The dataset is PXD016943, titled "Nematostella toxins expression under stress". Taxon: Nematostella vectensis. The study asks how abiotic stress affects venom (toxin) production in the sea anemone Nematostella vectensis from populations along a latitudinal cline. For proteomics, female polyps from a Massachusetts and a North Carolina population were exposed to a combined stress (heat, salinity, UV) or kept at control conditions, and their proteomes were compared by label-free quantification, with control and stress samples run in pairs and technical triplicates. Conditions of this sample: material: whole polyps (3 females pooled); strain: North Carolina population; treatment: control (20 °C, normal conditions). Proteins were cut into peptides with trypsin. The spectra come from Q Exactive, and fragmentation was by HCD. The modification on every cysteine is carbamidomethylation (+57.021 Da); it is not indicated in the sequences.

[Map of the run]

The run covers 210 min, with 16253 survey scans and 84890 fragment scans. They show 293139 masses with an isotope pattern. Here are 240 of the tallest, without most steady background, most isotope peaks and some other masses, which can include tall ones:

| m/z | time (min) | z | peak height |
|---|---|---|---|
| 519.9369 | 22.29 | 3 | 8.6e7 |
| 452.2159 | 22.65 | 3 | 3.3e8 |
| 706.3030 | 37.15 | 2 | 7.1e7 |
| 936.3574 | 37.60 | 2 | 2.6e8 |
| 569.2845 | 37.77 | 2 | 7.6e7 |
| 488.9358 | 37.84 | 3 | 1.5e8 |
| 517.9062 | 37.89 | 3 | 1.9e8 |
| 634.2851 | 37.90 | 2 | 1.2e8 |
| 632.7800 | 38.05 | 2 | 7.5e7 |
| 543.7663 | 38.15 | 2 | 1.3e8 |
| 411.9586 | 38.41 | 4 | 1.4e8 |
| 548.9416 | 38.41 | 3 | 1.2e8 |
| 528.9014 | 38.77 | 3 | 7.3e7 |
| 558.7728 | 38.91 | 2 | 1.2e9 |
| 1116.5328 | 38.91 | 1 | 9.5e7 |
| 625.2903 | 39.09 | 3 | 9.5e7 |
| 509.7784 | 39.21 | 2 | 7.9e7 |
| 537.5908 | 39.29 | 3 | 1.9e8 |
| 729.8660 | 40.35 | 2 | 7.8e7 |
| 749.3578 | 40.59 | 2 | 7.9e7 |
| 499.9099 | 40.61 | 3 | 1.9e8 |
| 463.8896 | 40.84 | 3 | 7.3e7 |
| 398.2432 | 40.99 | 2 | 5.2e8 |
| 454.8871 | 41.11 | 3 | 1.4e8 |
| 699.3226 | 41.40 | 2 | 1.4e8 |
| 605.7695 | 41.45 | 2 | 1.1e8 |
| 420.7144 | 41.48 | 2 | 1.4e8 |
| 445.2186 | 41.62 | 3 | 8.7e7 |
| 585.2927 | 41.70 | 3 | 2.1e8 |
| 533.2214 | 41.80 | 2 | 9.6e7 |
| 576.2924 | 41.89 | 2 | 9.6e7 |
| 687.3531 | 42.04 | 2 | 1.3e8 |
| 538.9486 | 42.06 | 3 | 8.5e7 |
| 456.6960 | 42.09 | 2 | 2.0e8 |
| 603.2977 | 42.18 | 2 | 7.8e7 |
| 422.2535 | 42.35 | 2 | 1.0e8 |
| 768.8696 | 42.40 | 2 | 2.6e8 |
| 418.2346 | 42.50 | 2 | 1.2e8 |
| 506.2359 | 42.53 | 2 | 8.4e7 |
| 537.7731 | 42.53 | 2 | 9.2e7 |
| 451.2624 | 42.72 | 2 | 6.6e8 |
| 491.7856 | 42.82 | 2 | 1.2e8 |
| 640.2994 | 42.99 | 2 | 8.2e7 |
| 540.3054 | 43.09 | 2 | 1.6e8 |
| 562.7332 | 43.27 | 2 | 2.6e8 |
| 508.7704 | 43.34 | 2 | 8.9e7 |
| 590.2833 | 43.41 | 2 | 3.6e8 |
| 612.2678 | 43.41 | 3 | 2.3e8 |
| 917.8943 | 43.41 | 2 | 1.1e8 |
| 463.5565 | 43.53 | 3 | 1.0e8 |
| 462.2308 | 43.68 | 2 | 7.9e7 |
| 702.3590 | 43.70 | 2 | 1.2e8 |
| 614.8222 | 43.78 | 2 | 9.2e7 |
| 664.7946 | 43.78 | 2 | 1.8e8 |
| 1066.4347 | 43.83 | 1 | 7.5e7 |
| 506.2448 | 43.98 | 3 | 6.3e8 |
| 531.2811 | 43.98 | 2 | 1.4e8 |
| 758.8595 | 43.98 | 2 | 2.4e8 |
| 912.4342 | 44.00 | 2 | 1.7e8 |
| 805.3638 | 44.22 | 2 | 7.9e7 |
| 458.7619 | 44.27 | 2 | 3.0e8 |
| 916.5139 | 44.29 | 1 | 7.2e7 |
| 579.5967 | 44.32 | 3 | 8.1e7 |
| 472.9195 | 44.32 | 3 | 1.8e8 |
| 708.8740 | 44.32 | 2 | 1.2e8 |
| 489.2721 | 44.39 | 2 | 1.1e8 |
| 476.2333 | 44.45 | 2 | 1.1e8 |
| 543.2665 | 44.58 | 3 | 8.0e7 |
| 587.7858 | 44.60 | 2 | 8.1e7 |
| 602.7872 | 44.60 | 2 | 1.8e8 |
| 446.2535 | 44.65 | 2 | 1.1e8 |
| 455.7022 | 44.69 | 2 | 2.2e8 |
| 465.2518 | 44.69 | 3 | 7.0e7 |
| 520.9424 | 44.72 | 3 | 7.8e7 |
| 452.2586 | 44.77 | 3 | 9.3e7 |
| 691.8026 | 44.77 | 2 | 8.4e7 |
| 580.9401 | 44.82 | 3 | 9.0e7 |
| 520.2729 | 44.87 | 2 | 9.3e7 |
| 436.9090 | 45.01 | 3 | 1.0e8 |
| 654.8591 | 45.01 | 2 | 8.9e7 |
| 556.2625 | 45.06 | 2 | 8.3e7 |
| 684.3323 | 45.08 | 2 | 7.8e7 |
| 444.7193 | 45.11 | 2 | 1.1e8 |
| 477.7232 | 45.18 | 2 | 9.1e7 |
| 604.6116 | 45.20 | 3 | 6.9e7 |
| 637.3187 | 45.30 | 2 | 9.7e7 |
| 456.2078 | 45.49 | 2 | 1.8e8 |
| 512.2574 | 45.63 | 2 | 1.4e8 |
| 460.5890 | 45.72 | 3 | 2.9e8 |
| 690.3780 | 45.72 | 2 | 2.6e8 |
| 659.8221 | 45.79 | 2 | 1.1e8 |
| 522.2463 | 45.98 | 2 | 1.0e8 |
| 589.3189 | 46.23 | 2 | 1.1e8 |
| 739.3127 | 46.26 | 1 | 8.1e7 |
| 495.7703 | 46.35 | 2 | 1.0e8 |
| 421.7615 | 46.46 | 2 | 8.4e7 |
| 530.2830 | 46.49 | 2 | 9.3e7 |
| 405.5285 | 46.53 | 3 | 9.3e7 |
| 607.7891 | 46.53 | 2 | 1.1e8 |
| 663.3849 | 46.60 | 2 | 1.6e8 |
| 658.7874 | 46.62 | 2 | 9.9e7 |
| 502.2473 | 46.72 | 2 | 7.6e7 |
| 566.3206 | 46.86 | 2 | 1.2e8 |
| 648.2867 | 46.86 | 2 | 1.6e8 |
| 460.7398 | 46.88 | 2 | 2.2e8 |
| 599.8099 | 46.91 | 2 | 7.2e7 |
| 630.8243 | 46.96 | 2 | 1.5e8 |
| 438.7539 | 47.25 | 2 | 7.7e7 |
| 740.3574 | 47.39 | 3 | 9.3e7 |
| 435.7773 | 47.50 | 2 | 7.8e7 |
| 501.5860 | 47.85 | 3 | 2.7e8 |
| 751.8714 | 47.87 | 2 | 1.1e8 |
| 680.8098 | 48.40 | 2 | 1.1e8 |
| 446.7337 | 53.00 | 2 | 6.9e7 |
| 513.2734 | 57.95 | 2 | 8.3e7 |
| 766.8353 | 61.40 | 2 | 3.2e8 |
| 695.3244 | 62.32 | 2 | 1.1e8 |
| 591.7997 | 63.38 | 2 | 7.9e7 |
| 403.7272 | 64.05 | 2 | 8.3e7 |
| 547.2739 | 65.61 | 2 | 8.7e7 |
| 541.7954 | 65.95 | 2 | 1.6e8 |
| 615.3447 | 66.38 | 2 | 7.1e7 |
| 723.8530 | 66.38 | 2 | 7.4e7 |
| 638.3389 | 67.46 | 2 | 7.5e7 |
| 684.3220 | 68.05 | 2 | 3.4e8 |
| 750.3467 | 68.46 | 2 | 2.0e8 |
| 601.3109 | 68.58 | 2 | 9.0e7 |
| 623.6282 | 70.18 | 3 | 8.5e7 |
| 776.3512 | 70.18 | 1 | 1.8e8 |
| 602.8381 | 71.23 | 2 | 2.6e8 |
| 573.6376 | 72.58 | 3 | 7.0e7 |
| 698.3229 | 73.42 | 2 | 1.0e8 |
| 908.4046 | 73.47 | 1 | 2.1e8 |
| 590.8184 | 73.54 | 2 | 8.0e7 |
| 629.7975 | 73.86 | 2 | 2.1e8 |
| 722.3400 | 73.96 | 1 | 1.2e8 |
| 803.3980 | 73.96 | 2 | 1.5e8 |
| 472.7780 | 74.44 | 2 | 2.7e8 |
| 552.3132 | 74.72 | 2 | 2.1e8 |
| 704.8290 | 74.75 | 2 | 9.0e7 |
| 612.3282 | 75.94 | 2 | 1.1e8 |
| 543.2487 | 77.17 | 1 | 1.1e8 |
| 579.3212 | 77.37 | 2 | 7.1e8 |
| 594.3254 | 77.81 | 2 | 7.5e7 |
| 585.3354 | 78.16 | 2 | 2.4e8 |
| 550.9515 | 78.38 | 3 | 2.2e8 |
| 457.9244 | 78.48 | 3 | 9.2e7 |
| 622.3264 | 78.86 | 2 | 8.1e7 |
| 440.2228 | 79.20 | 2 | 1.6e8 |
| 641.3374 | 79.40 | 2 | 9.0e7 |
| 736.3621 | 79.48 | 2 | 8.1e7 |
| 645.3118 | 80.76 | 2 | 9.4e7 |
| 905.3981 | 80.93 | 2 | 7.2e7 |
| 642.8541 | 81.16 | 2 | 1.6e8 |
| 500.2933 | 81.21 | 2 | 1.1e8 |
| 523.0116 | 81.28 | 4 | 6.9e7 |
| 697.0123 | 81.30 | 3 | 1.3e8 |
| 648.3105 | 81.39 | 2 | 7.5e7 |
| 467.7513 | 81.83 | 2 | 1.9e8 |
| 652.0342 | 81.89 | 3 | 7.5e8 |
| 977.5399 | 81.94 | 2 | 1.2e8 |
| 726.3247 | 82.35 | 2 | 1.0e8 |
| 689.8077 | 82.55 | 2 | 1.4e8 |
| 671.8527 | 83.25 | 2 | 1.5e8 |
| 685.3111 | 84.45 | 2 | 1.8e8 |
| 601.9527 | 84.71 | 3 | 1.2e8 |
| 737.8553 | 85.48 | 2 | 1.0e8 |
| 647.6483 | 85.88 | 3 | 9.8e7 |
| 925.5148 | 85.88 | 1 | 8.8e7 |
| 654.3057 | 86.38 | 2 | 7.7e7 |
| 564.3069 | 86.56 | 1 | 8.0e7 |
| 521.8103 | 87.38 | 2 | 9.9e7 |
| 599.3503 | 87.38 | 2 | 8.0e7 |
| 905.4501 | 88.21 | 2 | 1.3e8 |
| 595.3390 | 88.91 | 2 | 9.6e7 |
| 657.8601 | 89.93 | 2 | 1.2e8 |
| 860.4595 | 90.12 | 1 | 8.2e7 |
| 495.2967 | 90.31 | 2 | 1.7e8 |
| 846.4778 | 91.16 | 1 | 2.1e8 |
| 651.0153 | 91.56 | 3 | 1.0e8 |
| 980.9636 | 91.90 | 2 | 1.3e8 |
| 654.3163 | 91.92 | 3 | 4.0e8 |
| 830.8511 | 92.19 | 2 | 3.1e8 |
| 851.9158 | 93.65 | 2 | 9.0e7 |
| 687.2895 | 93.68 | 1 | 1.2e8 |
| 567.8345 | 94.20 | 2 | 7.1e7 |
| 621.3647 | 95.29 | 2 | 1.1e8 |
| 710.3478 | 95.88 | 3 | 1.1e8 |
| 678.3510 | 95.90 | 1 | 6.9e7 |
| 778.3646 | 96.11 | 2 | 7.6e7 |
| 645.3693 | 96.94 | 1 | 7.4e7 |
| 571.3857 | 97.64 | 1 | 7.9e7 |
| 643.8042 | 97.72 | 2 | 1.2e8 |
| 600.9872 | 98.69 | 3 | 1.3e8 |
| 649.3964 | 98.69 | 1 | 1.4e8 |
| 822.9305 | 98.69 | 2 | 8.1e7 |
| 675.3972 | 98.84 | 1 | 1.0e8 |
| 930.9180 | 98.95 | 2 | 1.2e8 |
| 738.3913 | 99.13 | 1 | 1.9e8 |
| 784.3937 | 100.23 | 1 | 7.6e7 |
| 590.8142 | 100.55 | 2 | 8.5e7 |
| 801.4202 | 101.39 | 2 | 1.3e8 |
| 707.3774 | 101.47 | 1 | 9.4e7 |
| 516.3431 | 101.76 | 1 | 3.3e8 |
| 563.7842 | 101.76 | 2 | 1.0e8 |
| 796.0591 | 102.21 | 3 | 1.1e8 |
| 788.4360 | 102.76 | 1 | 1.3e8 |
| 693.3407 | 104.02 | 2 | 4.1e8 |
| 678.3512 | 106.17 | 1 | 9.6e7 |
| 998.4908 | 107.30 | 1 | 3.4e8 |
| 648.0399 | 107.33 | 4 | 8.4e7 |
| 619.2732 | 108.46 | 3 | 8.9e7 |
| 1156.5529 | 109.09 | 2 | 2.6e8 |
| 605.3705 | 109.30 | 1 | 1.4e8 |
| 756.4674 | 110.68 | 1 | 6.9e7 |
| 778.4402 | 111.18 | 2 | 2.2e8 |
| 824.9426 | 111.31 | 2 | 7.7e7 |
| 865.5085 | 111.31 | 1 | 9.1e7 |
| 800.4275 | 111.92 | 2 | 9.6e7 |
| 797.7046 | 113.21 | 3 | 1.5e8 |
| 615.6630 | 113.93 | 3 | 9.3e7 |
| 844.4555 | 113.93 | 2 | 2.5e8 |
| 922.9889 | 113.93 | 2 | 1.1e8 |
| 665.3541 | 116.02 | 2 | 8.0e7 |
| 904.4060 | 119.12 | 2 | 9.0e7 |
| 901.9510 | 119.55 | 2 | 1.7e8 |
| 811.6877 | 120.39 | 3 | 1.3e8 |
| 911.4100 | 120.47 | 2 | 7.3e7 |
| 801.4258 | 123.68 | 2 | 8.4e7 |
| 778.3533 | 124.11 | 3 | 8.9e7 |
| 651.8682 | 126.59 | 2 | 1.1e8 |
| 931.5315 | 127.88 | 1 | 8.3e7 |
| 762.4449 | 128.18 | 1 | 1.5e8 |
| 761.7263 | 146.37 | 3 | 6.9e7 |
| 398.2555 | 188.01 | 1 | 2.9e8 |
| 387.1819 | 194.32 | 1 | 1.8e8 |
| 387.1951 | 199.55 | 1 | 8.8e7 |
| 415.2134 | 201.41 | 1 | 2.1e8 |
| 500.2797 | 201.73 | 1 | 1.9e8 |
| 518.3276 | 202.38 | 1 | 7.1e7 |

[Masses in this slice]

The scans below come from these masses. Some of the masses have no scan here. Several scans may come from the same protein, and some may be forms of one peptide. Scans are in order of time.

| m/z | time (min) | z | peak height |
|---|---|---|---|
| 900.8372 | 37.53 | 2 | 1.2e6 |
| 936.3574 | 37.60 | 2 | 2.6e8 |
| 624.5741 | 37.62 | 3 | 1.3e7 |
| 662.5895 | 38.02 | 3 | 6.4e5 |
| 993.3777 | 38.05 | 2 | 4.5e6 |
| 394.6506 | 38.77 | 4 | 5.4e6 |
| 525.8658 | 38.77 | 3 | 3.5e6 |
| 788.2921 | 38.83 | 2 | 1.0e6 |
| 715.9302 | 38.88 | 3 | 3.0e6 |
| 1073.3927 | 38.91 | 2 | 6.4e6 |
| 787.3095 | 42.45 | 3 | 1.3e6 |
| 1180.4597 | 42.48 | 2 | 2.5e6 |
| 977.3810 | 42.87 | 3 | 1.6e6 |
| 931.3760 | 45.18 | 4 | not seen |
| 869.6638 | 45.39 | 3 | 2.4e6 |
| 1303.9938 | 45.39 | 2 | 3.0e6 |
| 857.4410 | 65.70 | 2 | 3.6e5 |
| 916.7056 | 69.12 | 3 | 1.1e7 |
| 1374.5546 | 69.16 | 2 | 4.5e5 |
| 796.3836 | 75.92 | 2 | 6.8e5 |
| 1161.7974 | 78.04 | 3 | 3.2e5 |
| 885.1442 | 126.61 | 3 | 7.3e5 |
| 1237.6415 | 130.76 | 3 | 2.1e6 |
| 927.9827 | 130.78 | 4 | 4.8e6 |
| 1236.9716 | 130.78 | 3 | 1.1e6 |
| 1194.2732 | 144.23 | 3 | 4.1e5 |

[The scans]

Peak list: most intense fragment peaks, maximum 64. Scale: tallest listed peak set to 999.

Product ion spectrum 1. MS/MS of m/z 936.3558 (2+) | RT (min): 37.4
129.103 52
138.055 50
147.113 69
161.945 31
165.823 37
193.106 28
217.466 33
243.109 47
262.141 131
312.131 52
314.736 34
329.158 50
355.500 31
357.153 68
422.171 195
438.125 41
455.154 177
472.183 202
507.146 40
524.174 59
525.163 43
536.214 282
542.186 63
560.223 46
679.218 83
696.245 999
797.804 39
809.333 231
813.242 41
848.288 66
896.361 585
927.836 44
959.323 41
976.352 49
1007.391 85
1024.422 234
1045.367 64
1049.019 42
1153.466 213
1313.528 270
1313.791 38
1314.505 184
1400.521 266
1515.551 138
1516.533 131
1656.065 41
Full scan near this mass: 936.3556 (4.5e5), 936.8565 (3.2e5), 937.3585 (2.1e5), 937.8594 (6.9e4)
Fragment annotation: y1 147.113, y2 262.141, y3 422.171, y4 536.214, y5 696.245, y6 809.333, y7 896.361, y8 1024.422, y9 1153.466, y11 1400.521, y12 1515.551, b3 243.109, b4 357.153, b5 472.183, b8 848.288, b9 976.352, y1-H2O 129.103, y5-NH3 679.218, y8-NH3 1007.391, b5-NH3 455.154, b6-NH3 542.186, b9-NH3 959.323, b10-H2O 1045.367, a4 329.158, precursor-NH3(2+) 927.836
Candidate peptides:
1) AGNNDSCEQSICNCDK | secure

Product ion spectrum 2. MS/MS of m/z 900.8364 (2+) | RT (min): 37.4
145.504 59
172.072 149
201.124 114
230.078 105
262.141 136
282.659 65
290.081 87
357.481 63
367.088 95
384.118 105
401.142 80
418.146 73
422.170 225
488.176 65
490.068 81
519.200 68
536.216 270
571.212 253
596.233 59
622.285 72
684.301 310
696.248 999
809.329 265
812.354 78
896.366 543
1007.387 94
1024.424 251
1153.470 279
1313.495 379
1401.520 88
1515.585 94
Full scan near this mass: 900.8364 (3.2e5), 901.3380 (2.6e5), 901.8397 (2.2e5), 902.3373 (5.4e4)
Relative to scan 1, this peptide measures about 71.04 Da lighter. Shared peaks include scan 1's y2, y3, y4, y5, y6, y7, y8 and y9. Shifted by that mass: scan 1's b3 to 172.072 (b2 here), b5 to 401.142 (b4 here).
Fragment annotation: y2 262.141, y3 422.170, y4 536.216, y5 696.248, y6 809.329, y7 896.366, y8 1024.424, y9 1153.470, y10 1313.495, b2 172.072, b4 401.142, b5 488.176, y8-NH3 1007.387, b4-NH3 384.118, internal-SI 201.124, internal-ND 230.078, internal-CE 290.081
Candidate peptides:
1) GNNDSCEQSICNCDK | secure

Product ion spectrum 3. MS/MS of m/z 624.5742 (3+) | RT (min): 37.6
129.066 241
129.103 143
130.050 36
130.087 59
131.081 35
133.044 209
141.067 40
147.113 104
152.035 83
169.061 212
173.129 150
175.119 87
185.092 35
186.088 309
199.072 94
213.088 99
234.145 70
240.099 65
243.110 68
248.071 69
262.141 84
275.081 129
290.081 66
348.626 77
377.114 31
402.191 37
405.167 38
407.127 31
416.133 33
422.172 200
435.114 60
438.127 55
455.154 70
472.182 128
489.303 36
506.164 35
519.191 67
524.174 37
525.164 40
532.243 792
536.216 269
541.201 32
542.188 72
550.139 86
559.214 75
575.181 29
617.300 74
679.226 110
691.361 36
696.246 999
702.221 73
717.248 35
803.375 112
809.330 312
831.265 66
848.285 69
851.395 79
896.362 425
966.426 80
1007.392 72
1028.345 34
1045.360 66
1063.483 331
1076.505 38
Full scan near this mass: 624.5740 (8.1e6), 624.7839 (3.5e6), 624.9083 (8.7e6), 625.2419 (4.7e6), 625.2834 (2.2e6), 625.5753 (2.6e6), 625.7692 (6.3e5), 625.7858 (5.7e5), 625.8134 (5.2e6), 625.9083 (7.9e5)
Same neutral mass as scan 1, at another charge and at about the same time. The peaks in common include scan 1's b8, y1, y2, y3, y4, y5, y6 and y7.
Fragment annotation: y1 147.113, y2 262.141, y3 422.172, y4 536.216, y5 696.246, y5(2+) 348.626, y6 809.330, y6(2+) 405.167, y7 896.362, b2 129.066, b3 243.110, b5 472.182, b6 559.214, b8 848.285, y1-H2O 129.103, y1-NH3 130.087, y4-NH3 519.191, y5-NH3 679.226, y8-NH3 1007.392, b5-NH3 455.154, b6-H2O 541.201, b6-NH3 542.188, b7-NH3 702.221, b8-NH3 831.265, b10-H2O 1045.360, internal-SC 248.071, internal-CN 275.081, internal-CE 290.081, internal-SCE 377.114, internal-CNC 435.114, internal-CNCD 550.139, imm C(cam) 133.044
Candidate peptides:
1) AGNNDSCEQSICNCDK | secure

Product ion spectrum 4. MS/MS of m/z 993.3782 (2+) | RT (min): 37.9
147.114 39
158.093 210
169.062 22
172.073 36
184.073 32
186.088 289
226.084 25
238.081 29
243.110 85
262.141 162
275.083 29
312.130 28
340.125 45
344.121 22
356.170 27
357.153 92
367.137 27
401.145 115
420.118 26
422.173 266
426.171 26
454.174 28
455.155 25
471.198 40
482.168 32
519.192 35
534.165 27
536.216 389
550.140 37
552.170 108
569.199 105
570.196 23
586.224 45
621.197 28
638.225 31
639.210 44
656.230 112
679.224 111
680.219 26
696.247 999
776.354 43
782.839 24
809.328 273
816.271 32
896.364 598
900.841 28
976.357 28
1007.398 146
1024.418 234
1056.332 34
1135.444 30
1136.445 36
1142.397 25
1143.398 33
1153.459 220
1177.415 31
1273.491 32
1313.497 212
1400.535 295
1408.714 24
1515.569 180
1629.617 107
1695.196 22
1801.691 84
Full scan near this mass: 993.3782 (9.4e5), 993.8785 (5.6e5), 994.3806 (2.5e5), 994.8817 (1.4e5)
Relative to scan 3, this peptide measures about 114.04 Da heavier. The peaks in common include scan 3's y1, y2, y3, y4, y5, y6 and y7. Shifted by that mass: scan 3's b2 to 243.110 (b3 here), b3 to 357.153 (b4 here), b5 to 586.224 (b6 here).
Fragment annotation: y1 147.114, y2 262.141, y3 422.173, y4 536.216, y5 696.247, y6 809.328, y7 896.364, y8 1024.418, y9 1153.459, y10 1313.497, y11 1400.535, y12 1515.569, y13 1629.617, y15(2+) 900.841, b2 186.088, b3 243.110, b4 357.153, b5 471.198, b6 586.224, b11 1177.415, y4-NH3 519.192, y5-NH3 679.224, y8-NH3 1007.398, y9-H2O 1135.444, y9-NH3 1136.445, b2-NH3 169.062, b3-NH3 226.084, b4-NH3 340.125, b5-NH3 454.174, b6-NH3 569.199, b7-NH3 656.230, b8-NH3 816.271, b12-NH3 1273.491, a2 158.093, internal-GN 172.073, internal-CN 275.083, internal-NND 344.121, internal-GNND 401.145, internal-CNCD 550.140
Candidate peptides:
1) NAGNNDSCEQSICNCDK | secure

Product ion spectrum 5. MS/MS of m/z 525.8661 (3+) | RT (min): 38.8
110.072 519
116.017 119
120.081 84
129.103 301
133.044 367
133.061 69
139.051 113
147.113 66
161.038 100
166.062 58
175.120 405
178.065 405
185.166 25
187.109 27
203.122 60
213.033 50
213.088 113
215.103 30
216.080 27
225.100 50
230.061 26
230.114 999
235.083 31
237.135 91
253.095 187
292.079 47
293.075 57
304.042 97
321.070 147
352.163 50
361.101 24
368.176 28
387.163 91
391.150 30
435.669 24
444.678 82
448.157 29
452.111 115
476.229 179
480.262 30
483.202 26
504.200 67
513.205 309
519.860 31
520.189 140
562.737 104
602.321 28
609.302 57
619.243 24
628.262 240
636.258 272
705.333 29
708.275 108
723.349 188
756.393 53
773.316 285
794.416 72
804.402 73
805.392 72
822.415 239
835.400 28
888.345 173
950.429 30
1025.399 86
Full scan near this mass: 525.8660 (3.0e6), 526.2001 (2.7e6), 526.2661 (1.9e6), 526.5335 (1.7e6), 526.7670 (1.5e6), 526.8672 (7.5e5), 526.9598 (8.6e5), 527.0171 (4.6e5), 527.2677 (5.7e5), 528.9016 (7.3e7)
Fragment annotation: y1 175.120, y3 476.229, y4 636.258, y5 773.316, y5(2+) 387.163, y6 888.345, y6(2+) 444.678, y7 1025.399, y7(2+) 513.205, y8(2+) 562.737, y9(2+) 628.262, y10(2+) 708.275, b2 321.070, b3 452.111, y6-H2O(2+) 435.669, y7-H2O(2+) 504.200, a1 133.044, a2 293.075, precursor-H2O(3+) 519.860, precursor-NH3(3+) 520.189, internal-HD-CO 225.100, internal-VH 237.135, internal-HD 253.095, internal-CM 292.079, internal-VHD 352.163, internal-MVH 368.176, internal-CMV 391.150, internal-MVHD 483.202, imm H 110.072
Candidate peptides:
1) CCMVHDHCWDR | secure

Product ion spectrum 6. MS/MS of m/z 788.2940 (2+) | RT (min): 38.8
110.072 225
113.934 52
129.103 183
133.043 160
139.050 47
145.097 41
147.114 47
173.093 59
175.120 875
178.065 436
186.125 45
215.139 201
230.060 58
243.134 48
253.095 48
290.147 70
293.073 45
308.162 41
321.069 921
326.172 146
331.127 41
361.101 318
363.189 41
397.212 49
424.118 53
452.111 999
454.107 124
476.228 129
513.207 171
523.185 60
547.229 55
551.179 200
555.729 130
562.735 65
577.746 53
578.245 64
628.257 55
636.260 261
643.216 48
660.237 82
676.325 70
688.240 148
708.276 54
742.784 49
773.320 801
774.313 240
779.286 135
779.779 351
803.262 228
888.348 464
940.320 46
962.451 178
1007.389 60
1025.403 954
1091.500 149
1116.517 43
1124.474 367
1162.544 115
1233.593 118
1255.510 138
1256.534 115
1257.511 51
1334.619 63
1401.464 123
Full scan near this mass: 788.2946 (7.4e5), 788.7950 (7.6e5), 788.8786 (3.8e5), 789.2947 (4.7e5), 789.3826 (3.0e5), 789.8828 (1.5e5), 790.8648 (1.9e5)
The same neutral mass as scan 5, in a different charge state and at about the same time. Recurring here: scan 5's y4, y5, y6, y7, y7(2+), y8(2+), y9(2+) and y10(2+).
Fragment annotation: y1 175.120, y2 290.147, y3 476.228, y4 636.260, y5 773.320, y6 888.348, y7 1025.403, y7(2+) 513.207, y8 1124.474, y8(2+) 562.735, y9 1255.510, y9(2+) 628.257, y10(2+) 708.276, b2 321.069, b3 452.111, b4 551.179, b5 688.240, b6 803.262, b7 940.320, b10 1401.464, y7-H2O 1007.389, a1 133.043, a2 293.073, a3 424.118, a4 523.185, precursor-H2O(2+) 779.286, precursor-NH3(2+) 779.779, internal-HD 253.095, imm H 110.072
Candidate peptides:
1) CCMVHDHCWDR | secure

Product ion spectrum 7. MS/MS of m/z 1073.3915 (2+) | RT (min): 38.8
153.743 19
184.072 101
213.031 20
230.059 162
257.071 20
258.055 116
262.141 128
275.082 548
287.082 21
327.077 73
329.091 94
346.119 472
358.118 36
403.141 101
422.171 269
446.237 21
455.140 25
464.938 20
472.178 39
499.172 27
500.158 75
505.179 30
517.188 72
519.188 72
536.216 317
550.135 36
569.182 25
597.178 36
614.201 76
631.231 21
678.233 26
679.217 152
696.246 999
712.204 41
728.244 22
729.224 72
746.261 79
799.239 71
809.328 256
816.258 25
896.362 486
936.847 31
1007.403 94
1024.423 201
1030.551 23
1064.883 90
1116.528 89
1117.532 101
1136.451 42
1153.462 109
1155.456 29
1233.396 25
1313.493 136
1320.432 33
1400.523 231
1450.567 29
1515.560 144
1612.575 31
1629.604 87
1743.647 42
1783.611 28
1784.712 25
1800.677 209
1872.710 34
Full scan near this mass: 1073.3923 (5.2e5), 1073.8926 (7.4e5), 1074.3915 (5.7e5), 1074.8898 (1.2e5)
Compared with scan 4, the neutral mass is about 160.03 Da heavier. Recurring here: that scan's y6, y7, y8, y9, y10, y11, y12 and y13. Moved by the same mass: scan 4's b2 to 346.119 (b3 here), b3 to 403.141 (b4 here), b4 to 517.188 (b5 here), b5 to 631.231 (b6 here), b6 to 746.261 (b7 here).
Fragment annotation: y2 262.141, y3 422.171, y4 536.216, y5 696.246, y6 809.328, y7 896.362, y8 1024.423, y9 1153.462, y10 1313.493, y11 1400.523, y12 1515.560, y13 1629.604, y14 1743.647, y15 1800.677, b2 275.082, b3 346.119, b4 403.141, b5 517.188, b6 631.231, b7 746.261, y4-NH3 519.188, y5-H2O 678.233, y5-NH3 679.217, y8-NH3 1007.403, y9-NH3 1136.451, y13-NH3 1612.575, b2-H2O 257.071, b2-NH3 258.055, b3-NH3 329.091, b5-H2O 499.172, b5-NH3 500.158, b6-NH3 614.201, b7-H2O 728.244, b7-NH3 729.224, b8-NH3 816.258, b11-NH3 1233.396, b12-NH3 1320.432, precursor-NH3(2+) 1064.883
Candidate peptides:
1) CNAGNNDSCEQSICNCDK | secure

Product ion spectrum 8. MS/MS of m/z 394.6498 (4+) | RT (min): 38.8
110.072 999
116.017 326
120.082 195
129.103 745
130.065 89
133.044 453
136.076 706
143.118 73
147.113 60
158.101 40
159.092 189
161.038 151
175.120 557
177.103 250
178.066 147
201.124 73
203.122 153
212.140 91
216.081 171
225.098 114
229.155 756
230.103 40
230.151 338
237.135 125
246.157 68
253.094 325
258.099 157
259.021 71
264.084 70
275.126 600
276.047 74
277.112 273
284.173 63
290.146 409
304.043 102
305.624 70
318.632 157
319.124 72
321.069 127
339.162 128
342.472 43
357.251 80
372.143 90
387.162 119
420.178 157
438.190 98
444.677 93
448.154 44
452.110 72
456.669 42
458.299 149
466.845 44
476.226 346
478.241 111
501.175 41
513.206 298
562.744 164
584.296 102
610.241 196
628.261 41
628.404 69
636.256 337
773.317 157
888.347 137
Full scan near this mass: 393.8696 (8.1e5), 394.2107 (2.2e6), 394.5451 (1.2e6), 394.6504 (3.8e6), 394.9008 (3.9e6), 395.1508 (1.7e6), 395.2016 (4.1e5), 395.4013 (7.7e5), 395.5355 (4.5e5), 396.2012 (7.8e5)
The same neutral mass as scan 6, in a different charge state and at about the same time. Recurring here: that scan's y2, y3, y4, y5, y6, y7(2+), y8(2+) and y9(2+).
Fragment annotation: y1 175.120, y2 290.146, y3 476.226, y4 636.256, y4(2+) 318.632, y5 773.317, y5(2+) 387.162, y6 888.347, y6(2+) 444.677, y7(2+) 513.206, y7(3+) 342.472, y8(2+) 562.744, y9(2+) 628.261, b2 321.069, b3 452.110, y3-NH3(2+) 230.103, a1 133.044, imm H 110.072, imm W 159.092
Candidate peptides:
1) CCMVHDHCWDR | secure

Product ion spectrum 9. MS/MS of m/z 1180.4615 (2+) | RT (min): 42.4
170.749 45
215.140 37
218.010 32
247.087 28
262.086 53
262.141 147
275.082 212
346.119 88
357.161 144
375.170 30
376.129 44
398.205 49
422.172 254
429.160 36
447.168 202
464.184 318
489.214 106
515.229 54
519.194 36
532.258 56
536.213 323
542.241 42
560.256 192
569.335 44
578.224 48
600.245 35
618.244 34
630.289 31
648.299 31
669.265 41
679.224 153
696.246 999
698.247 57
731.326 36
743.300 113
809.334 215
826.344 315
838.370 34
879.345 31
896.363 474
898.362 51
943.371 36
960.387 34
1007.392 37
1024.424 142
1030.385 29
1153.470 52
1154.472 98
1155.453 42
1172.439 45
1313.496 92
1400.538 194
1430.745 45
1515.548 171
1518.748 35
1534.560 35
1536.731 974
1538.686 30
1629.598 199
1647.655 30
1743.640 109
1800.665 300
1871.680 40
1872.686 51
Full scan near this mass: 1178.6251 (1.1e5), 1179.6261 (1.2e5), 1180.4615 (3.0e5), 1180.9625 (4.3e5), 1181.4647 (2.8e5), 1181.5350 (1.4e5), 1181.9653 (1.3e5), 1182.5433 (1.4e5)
Relative to scan 7, this peptide measures about 214.14 Da heavier. The peaks in common include that scan's y8, y9, y10, y11, y12, y13, y14 and y15. Moved by the same mass: that scan's b2 to 489.214 (b4 here), b3 to 560.256 (b5 here), b7 to 960.387 (b9 here).
Fragment annotation: y2 262.141, y3 422.172, y4 536.213, y5 696.246, y6 809.334, y7 896.363, y8 1024.424, y9 1153.470, y10 1313.496, y11 1400.538, y12 1515.548, y13 1629.598, y14 1743.640, y15 1800.665, b2 215.140, b3 375.170, b4 489.214, b5 560.256, b9 960.387, y4-NH3 519.194, y5-NH3 679.224, y7-NH3 879.345, y8-NH3 1007.392, b3-H2O 357.161, b5-H2O 542.241, b6-NH3 600.245, b9-NH3 943.371, b10-NH3 1030.385, b14-NH3 1534.560, b15-NH3 1647.655, a5 532.258, internal-CN-CO 247.087, internal-TC 262.086, internal-CN 275.082, internal-CNA 346.119, internal-TCN 376.129, internal-TCNA 447.168
Candidate peptides:
1) ITCNAGNNDSCEQSICNCDK | secure

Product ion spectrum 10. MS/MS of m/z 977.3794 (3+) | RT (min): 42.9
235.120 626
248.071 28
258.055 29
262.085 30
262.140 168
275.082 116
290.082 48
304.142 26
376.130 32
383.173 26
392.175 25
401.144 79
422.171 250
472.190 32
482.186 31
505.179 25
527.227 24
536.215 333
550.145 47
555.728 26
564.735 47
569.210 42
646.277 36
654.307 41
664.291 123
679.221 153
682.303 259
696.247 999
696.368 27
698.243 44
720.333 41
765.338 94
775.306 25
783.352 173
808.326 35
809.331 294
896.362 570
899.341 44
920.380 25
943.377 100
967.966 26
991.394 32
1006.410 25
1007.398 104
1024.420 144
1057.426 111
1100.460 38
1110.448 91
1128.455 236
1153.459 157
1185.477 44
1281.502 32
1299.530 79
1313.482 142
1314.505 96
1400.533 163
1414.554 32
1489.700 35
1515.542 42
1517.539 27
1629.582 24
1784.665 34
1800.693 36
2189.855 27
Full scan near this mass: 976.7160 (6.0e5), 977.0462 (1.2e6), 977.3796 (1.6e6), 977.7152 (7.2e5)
Fragment annotation: y2 262.140, y3 422.171, y4 536.215, y5 696.247, y6 809.331, y7 896.362, y8 1024.420, y9 1153.459, y10 1313.482, y11 1400.533, y12 1515.542, y13 1629.582, y15 1800.693, b2 235.120, b4 482.186, b5 569.210, b6 682.303, b7 783.352, b7(2+) 392.175, b8 943.377, b8(2+) 472.190, b9 1057.426, b10 1128.455, b10(2+) 564.735, b11 1185.477, b12 1299.530, b15(2+) 808.326, y5-NH3 679.221, y8-H2O 1006.410, y8-NH3 1007.398, b3-H2O 304.142, b6-H2O 664.291, b7-H2O 765.338, b7-H2O(2+) 383.173, b10-H2O 1110.448, b10-H2O(2+) 555.728, b12-H2O 1281.502, a6 654.307, a10 1100.460, internal-SC 248.071, internal-TC 262.085, internal-CN 275.082, internal-CE 290.082, internal-TCN 376.130, internal-GNND 401.144
Candidate peptides:
1) HPSCSITCNAGNNDSCEQSICNCDK isolated at M+2 | uncertain
2) HPSCSITCNAGNN[Deamidated]DSCEQSICNCDK isolated at M+1 | uncertain

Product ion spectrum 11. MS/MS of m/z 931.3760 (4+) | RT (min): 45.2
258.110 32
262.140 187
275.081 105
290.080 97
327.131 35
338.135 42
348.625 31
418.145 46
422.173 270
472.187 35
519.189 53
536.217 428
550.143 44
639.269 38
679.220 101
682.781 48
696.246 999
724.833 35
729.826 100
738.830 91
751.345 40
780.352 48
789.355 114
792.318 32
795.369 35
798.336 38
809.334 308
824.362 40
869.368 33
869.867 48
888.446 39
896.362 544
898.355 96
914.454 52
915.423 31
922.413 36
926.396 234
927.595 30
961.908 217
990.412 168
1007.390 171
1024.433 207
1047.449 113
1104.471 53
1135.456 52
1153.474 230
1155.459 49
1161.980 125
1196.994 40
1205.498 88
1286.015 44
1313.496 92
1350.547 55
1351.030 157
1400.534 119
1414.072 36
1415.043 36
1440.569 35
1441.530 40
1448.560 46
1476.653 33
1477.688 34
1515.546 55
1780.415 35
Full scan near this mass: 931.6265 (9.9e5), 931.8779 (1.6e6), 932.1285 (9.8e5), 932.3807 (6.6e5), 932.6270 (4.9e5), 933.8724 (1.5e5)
Against scan 9, this peptide measures about 1362.57 Da heavier. The peaks in common include scan 9's y5, y6, y7, y8, y9, y10, y11 and y12.
Fragment annotation: y2 262.140, y3 422.173, y4 536.217, y5 696.246, y5(2+) 348.625, y6 809.334, y7 896.362, y8 1024.433, y9 1153.474, y10 1313.496, y11 1400.534, y12 1515.546, b3 338.135, b6 639.269, b7 795.369, b13 1476.653, b13(2+) 738.830, b14(2+) 789.355, b15(2+) 869.368, b16(2+) 926.396, b17(2+) 961.908, b18(2+) 990.412, b19(2+) 1047.449, b20(2+) 1104.471, b21(2+) 1161.980, b22(2+) 1205.498, b25(2+) 1414.072, y4-NH3 519.189, y5-NH3 679.220, y8-NH3 1007.390, y9-H2O 1135.456, b13-H2O(2+) 729.826, b14-H2O(2+) 780.352, b22-NH3(2+) 1196.994, b26-H2O(2+) 1448.560, internal-EQ 258.110, internal-CN 275.081, internal-CE 290.080, internal-CNCD 550.143, b15(2+) 13C 869.867
Candidate peptides:
1) SYSVSDRHPSCSITCNAGNNDSCEQSICNCDK | secure

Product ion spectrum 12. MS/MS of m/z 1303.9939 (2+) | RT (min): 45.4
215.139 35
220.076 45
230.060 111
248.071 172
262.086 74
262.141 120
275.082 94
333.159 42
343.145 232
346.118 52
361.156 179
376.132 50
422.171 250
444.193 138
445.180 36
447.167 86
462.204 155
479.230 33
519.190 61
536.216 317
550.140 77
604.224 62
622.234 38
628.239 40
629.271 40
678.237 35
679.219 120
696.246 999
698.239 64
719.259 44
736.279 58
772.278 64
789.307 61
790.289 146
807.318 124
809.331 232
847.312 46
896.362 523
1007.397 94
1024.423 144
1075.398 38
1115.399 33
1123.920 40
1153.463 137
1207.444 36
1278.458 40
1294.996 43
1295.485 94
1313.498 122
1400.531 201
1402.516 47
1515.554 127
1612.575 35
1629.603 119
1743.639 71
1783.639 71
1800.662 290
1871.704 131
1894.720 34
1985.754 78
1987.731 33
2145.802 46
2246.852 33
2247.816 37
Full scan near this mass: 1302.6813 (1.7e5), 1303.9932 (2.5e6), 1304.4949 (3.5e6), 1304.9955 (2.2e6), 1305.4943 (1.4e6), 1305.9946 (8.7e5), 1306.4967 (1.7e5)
Against scan 9, the neutral mass is about 247.06 Da heavier. Recurring here: that scan's y8, y9, y10, y11, y12, y13, y14 and y15. Shifted by that mass: that scan's b2 to 462.204 (b4 here), b3 to 622.234 (b5 here), b4 to 736.279 (b6 here), b5 to 807.318 (b7 here), b9 to 1207.444 (b11 here).
Fragment annotation: y2 262.141, y3 422.171, y4 536.216, y5 696.246, y6 809.331, y7 896.362, y8 1024.423, y9 1153.463, y10 1313.498, y11 1400.531, y12 1515.554, y13 1629.603, y14 1743.639, y15 1800.662, y16 1871.704, y17 1985.754, y19(2+) 1123.920, b2 248.071, b3 361.156, b4 462.204, b5 622.234, b6 736.279, b7 807.318, b11 1207.444, y4-NH3 519.190, y5-H2O 678.237, y5-NH3 679.219, y8-NH3 1007.397, y13-NH3 1612.575, y15-NH3 1783.639, y19-NH3(2+) 1115.399, b2-H2O 230.060, b3-H2O 343.145, b4-H2O 444.193, b5-H2O 604.224, b6-NH3 719.259, b7-H2O 789.307, b7-NH3 790.289, b8-NH3 847.312, b10-NH3 1075.398, b17-NH3 1894.720, a2 220.076, a3 333.159, precursor-H2O(2+) 1294.996, precursor-NH3(2+) 1295.485, internal-IT 215.139, internal-TC 262.086, internal-CN 275.082, internal-CNA 346.118, internal-TCN 376.132, internal-TCNA 447.167, internal-CNCD 550.140
Candidate peptides:
1) CSITCNAGNNDSCEQSICNCDK | secure

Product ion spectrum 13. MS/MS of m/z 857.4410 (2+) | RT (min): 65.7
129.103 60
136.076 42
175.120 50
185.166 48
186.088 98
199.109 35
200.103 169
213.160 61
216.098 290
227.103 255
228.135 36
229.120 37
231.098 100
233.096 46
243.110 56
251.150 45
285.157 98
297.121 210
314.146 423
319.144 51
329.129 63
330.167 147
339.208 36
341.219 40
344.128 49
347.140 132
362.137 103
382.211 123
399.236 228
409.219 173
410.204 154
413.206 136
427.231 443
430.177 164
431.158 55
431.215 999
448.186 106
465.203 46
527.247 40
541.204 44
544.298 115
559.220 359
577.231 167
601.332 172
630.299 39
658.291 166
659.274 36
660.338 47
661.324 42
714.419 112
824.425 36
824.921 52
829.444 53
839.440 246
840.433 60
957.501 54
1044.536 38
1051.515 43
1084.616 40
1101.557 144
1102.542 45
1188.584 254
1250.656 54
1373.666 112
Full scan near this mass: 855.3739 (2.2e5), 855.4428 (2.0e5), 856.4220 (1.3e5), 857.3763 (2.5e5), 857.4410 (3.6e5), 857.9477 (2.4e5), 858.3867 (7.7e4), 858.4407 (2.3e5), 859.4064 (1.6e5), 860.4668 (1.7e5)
Fragment annotation: y1 175.120, y5 601.332, y6 714.419, y7 829.444, y9 957.501, y10 1044.536, y11 1101.557, y12 1188.584, y14 1373.666, b2 213.160, b3 341.219, a2 185.166
Candidate peptides:
1) LVQNASGSGADLPTVER | probable

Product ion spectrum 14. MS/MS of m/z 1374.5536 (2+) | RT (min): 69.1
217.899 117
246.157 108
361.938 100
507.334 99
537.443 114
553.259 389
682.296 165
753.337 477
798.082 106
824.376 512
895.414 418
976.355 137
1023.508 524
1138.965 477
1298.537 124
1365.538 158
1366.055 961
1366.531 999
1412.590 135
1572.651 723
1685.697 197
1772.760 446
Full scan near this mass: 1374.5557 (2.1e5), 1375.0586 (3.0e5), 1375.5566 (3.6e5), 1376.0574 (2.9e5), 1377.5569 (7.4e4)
Against scan 3, the neutral mass is about 876.39 Da heavier. Moved by the same mass: scan 3's y1 to 1023.508 (y9 here), y5 to 1572.651 (y13 here), y7 to 1772.760 (y15 here).
Fragment annotation: y2 246.157, y4 553.259, y5 682.296, y6 753.337, y7 824.376, y8 895.414, y9 1023.508, y13 1572.651, y15 1772.760, y19(2+) 1138.965, b9 976.355, precursor-H2O(2+) 1365.538, precursor-NH3(2+) 1366.055
Candidate peptides:
1) AGNNDSCEQSICNCDKAAAECFAR | secure

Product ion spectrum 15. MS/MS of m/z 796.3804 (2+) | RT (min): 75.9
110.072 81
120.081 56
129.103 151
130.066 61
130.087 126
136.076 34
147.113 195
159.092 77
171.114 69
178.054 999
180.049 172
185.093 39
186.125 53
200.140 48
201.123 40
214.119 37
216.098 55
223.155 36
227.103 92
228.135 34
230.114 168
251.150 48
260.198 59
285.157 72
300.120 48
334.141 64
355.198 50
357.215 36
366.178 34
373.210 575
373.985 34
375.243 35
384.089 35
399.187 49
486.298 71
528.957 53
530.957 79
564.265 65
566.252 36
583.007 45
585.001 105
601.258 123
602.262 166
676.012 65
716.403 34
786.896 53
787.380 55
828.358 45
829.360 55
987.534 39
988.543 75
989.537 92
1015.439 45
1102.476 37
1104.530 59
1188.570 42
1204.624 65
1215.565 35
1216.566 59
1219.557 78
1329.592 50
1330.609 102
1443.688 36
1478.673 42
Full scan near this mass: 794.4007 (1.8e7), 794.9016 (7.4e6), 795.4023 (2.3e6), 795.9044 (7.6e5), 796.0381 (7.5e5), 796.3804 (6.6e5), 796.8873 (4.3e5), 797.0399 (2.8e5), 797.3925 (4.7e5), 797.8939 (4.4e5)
Fragment annotation: y1 147.113, y4 486.298, y6 716.403, y10 1104.530, y14 1478.673, b2 171.114, b4 373.210, b12 1219.557, y1-H2O 129.103, y1-NH3 130.087, b4-H2O 355.198, precursor-H2O(2+) 787.380
Candidate peptides:
1) IGTTDDDGTVMIPEK | probable

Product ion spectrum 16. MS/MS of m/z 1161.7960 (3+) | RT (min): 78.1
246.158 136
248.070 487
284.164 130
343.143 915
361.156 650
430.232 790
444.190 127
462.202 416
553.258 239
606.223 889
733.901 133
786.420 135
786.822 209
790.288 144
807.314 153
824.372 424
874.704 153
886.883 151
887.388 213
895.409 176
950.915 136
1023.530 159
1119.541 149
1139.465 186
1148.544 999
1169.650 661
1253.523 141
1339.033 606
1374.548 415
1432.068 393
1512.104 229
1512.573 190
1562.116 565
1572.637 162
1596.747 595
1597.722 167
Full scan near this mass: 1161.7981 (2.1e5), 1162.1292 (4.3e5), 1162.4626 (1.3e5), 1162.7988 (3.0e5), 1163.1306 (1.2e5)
Compared with scan 14, this peptide measures about 735.27 Da heavier. The peaks in common include that scan's y2, y4, y7, y8 and y13.
Fragment annotation: y2 246.158, y4 553.258, y7 824.372, y8 895.409, y13 1572.637, y13(2+) 786.822, y15(2+) 886.883, y16(2+) 950.915, y23(2+) 1339.033, y24(2+) 1374.548, y27(2+) 1562.116, b2 248.070, b3 361.156, b4 462.202, b7 807.314, b3-H2O 343.143, b4-H2O 444.190, b7-NH3 790.288, y15(2+) 13C 887.388
Candidate peptides:
1) CSITCNAGNNDSCEQSICNCDKAAAECFAR | probable

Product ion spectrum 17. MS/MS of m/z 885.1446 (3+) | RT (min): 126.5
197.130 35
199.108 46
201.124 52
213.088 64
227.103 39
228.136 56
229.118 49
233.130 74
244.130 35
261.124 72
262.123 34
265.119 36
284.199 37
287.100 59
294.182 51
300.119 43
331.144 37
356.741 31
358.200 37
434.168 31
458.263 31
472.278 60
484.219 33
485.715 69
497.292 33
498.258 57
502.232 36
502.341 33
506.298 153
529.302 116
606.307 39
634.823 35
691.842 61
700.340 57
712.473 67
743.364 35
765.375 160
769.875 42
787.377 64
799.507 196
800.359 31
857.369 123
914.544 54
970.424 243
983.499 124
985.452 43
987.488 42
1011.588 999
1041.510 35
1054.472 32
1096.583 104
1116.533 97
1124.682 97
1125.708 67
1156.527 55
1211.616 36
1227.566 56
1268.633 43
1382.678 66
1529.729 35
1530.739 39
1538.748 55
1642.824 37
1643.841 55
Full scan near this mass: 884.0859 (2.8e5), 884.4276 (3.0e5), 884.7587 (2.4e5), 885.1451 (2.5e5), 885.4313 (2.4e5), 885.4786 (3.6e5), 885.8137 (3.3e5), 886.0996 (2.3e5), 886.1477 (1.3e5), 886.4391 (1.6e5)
Fragment annotation: y4 502.341, y6 712.473, y6(2+) 356.741, y7 799.507, y9 1011.588, y9(2+) 506.298, y10 1124.682, b2 265.119, b7 700.340, b8 787.377, b10 983.499, b11 1096.583, b12 1211.616, b12(2+) 606.307, b13 1268.633, b13(2+) 634.823, b14 1382.678, b14(2+) 691.842, b15(2+) 765.375, b16 1642.824, y9-H2O(2+) 497.292, internal-PV 197.130, internal-IS 201.124, internal-PD 213.088, internal-ID 229.118, internal-DGN 287.100, internal-PDS 300.119, internal-DGNF 434.168, b16 13C 1643.841
Candidate peptides:
1) YTGGAHISPVIDGNFLPDSPITLLR | secure

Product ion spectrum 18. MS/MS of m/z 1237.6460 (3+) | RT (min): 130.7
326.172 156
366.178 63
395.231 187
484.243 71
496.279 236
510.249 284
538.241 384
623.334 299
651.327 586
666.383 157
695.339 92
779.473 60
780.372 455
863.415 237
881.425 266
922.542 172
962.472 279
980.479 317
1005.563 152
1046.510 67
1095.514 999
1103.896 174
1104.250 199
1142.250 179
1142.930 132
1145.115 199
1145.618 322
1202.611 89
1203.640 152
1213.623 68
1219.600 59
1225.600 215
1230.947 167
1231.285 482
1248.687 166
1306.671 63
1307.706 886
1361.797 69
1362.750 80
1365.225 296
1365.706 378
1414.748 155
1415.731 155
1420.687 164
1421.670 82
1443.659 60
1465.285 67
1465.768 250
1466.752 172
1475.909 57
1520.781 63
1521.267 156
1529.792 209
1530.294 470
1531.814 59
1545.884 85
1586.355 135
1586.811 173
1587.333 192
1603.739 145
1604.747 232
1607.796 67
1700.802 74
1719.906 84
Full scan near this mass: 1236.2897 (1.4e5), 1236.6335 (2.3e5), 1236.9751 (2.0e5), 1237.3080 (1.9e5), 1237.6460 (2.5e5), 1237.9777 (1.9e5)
Fragment annotation: y3 395.231, y4 496.279, y6 666.383, y7 779.473, y9 1005.563, y11 1248.687, y12 1361.797, y14 1545.884, y17(2+) 922.542, y21(2+) 1145.115, y22(2+) 1202.611, y24(2+) 1307.706, y25(2+) 1365.225, y26(2+) 1414.748, y27(2+) 1465.285, y28(2+) 1529.792, y29(2+) 1586.355, b4 538.241, b5 651.327, b5(2+) 326.172, b6 780.372, b7 881.425, b8 980.479, b9 1095.514, b12 1420.687, y28-H2O(2+) 1520.781, y28-NH3(2+) 1521.267, b7-H2O 863.415, b8-H2O 962.472, a4 510.249, a5 623.334, precursor-H2O(3+) 1230.947, precursor-NH3(3+) 1231.285, internal-DHL 366.178, y21(2+) 13C 1145.618, y28(2+) 13C 1530.294
Candidate peptides:
1) VWDHLETVDPLDSQDDANLALLSRPELGITFTK isolated at M+2 | secure

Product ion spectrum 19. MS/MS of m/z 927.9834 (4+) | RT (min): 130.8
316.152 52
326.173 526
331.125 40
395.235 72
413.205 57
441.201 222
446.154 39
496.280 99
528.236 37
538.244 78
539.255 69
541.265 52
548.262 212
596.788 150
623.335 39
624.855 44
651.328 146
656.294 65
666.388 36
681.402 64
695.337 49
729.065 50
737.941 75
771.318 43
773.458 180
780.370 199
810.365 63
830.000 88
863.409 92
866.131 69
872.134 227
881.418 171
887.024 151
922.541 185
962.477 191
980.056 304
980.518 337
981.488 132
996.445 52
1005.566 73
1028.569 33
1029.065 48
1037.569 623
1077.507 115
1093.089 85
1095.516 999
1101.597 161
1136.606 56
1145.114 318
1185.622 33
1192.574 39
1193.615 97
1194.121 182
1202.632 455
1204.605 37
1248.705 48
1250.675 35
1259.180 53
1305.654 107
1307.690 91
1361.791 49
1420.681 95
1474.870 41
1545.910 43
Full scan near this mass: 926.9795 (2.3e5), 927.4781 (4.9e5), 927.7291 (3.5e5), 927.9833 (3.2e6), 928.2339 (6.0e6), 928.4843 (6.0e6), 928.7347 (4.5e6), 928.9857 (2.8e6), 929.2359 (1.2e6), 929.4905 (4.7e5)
Fragment annotation: y3 395.235, y4 496.280, y6 666.388, y9 1005.566, y11 1248.705, y11(2+) 624.855, y12 1361.791, y12(2+) 681.402, y13 1474.870, y13(2+) 737.941, y14 1545.910, y14(2+) 773.458, y15(2+) 830.000, y16(2+) 887.024, y17(2+) 922.541, y18(2+) 980.056, y19(2+) 1037.569, y20(2+) 1101.597, y21(2+) 1145.114, y22(2+) 1202.632, y23(2+) 1259.180, y24(2+) 1307.690, y24(3+) 872.134, b4 538.244, b5 651.328, b6 780.370, b7 881.418, b9 1095.516, b9(2+) 548.262, b10 1192.574, b10(2+) 596.788, b11 1305.654, b12 1420.681, y19-H2O(2+) 1028.569, y19-NH3(2+) 1029.065, y20-NH3(2+) 1093.089, y21-NH3(2+) 1136.606, y22-H2O(2+) 1193.615, y22-NH3(2+) 1194.121, b7-H2O 863.409, b8-H2O 962.477, b9-H2O 1077.507, b9-H2O(2+) 539.255, a5 623.335, internal-TVD 316.152, internal-DPL 326.173, internal-DSQ 331.125, internal-TVDP 413.205, internal-DPLD 441.201, internal-DSQD 446.154, internal-PLDSQ 541.265, internal-PLDSQD 656.294
Candidate peptides:
1) VWDHLETVDPLDSQDDANLALLSRPELGITFTK | secure

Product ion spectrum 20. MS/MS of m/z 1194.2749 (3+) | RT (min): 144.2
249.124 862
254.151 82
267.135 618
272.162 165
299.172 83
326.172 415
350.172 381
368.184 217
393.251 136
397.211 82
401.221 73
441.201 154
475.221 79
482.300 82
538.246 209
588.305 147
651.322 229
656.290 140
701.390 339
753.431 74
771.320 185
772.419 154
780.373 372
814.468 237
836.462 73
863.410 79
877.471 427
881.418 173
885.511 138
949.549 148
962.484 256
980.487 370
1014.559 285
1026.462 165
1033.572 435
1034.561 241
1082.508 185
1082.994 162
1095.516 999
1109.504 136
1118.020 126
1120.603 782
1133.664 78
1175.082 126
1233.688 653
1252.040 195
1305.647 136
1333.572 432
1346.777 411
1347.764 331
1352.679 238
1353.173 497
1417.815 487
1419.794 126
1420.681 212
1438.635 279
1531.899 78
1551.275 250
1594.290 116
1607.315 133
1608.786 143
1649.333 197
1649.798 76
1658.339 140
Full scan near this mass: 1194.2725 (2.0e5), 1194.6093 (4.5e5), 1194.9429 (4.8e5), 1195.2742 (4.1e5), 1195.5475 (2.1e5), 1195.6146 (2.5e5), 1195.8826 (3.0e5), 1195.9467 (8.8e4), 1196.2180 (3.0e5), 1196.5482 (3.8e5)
Against scan 19, this peptide measures about 128.10 Da lighter. The peaks in common include scan 19's b4, b5, b6, b7, b9, b11 and b12. Shifted by that mass: scan 19's y3 to 267.135 (y2 here), y4 to 368.184 (y3 here), y9 to 877.471 (y8 here), y11 to 1120.603 (y10 here), y12 to 1233.688 (y11 here).
Fragment annotation: y2 267.135, y3 368.184, y8 877.471, y9 1033.572, y10 1120.603, y11 1233.688, y12 1346.777, y13 1417.815, b4 538.246, b5 651.322, b5(2+) 326.172, b6 780.373, b7 881.418, b8 980.487, b9 1095.516, b11 1305.647, b12 1420.681, b19(2+) 1082.508, b20(2+) 1118.020, b24(2+) 1352.679, b29(2+) 1607.315, y2-H2O 249.124, y3-H2O 350.172, y15-NH3(2+) 814.468, b7-H2O 863.410, b8-H2O 962.484, b20-NH3(2+) 1109.504, b30-NH3(2+) 1649.333, internal-GIT-H2O 254.151, internal-GIT 272.162, internal-ANL 299.172, internal-PELG 397.211, internal-DPLD 441.201, internal-PLDSQD 656.290, b24(2+) 13C 1353.173
Candidate peptides:
1) VWDHLETVDPLDSQDDANLALLSRPELGITFT | secure

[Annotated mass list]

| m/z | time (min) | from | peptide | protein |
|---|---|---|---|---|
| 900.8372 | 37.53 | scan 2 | GNNDSCEQSICNCDK | Phospholipase A2-like central domain-containing protein (A7RYD8) |
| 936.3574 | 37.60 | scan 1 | AGNNDSCEQSICNCDK | Phospholipase A2-like central domain-containing protein (A7RYD8) |
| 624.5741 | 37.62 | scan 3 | AGNNDSCEQSICNCDK | Phospholipase A2-like central domain-containing protein (A7RYD8) |
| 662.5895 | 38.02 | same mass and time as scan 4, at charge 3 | NAGNNDSCEQSICNCDK | Phospholipase A2-like central domain-containing protein (A7RYD8) |
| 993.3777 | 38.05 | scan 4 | NAGNNDSCEQSICNCDK | Phospholipase A2-like central domain-containing protein (A7RYD8) |
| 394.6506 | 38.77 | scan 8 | CCMVHDHCWDR | Phospholipase A2-like central domain-containing protein (A7RYD8) |
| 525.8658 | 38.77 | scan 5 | CCMVHDHCWDR | Phospholipase A2-like central domain-containing protein (A7RYD8) |
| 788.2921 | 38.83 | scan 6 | CCMVHDHCWDR | Phospholipase A2-like central domain-containing protein (A7RYD8) |
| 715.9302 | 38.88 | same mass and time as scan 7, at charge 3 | CNAGNNDSCEQSICNCDK | Phospholipase A2-like central domain-containing protein (A7RYD8) |
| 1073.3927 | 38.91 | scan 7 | CNAGNNDSCEQSICNCDK | Phospholipase A2-like central domain-containing protein (A7RYD8) |
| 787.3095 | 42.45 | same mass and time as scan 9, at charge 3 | ITCNAGNNDSCEQSICNCDK | Phospholipase A2-like central domain-containing protein (A7RYD8) |
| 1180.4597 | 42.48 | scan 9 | ITCNAGNNDSCEQSICNCDK | Phospholipase A2-like central domain-containing protein (A7RYD8) |
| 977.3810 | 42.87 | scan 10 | HPSCSITCNAGNNDSCEQSICNCDK isolated at M+2 (uncertain) | Phospholipase A2-like central domain-containing protein (A7RYD8) |
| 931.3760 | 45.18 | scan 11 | SYSVSDRHPSCSITCNAGNNDSCEQSICNCDK | Phospholipase A2-like central domain-containing protein (A7RYD8) |
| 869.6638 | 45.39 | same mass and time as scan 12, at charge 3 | CSITCNAGNNDSCEQSICNCDK | Phospholipase A2-like central domain-containing protein (A7RYD8) |
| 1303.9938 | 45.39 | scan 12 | CSITCNAGNNDSCEQSICNCDK | Phospholipase A2-like central domain-containing protein (A7RYD8) |
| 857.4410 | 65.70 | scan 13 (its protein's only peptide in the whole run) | LVQNASGSGADLPTVER | MRH domain-containing protein (A7RIP3) (rests on one peptide) |
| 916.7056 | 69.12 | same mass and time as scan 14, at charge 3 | AGNNDSCEQSICNCDKAAAECFAR | Phospholipase A2-like central domain-containing protein (A7RYD8) |
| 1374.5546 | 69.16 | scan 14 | AGNNDSCEQSICNCDKAAAECFAR | Phospholipase A2-like central domain-containing protein (A7RYD8) |
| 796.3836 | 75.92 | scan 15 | IGTTDDDGTVMIPEK | Carboxylic ester hydrolase (A7RN07) |
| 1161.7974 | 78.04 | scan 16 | CSITCNAGNNDSCEQSICNCDKAAAECFAR | Phospholipase A2-like central domain-containing protein (A7RYD8) |
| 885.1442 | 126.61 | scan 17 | YTGGAHISPVIDGNFLPDSPITLLR | Carboxylic ester hydrolase (A7RN07) |
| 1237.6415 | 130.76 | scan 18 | VWDHLETVDPLDSQDDANLALLSRPELGITFTK isolated at M+2 | glycogenin glucosyltransferase (A7SRP6) |
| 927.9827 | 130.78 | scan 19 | VWDHLETVDPLDSQDDANLALLSRPELGITFTK | glycogenin glucosyltransferase (A7SRP6) |
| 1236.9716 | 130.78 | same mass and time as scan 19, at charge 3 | VWDHLETVDPLDSQDDANLALLSRPELGITFTK | glycogenin glucosyltransferase (A7SRP6) |
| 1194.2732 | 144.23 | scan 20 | VWDHLETVDPLDSQDDANLALLSRPELGITFT | glycogenin glucosyltransferase (A7SRP6) |

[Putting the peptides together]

- Scans 1, 2, 3, 4, 5, 6, 7, 8, 9, 10, 11, 12, 14 and 16: 11 peptides of Phospholipase A2-like central domain-containing protein (NEMVEDRAFT_v1g29089, A7RYD8). These scans cover residues 39-49 and 61-100 of its 107 residues.
- Scans 15 and 17: 2 peptides of Carboxylic ester hydrolase (NEMVEDRAFT_v1g31599, A7RN07). These scans cover residues 267-291 and 302-316 of its 517 residues.
- Scans 18, 19 and 20: 2 peptides of glycogenin glucosyltransferase (NEMVEDRAFT_v1g129041, A7SRP6). These scans cover residues 59-91 of its 264 residues.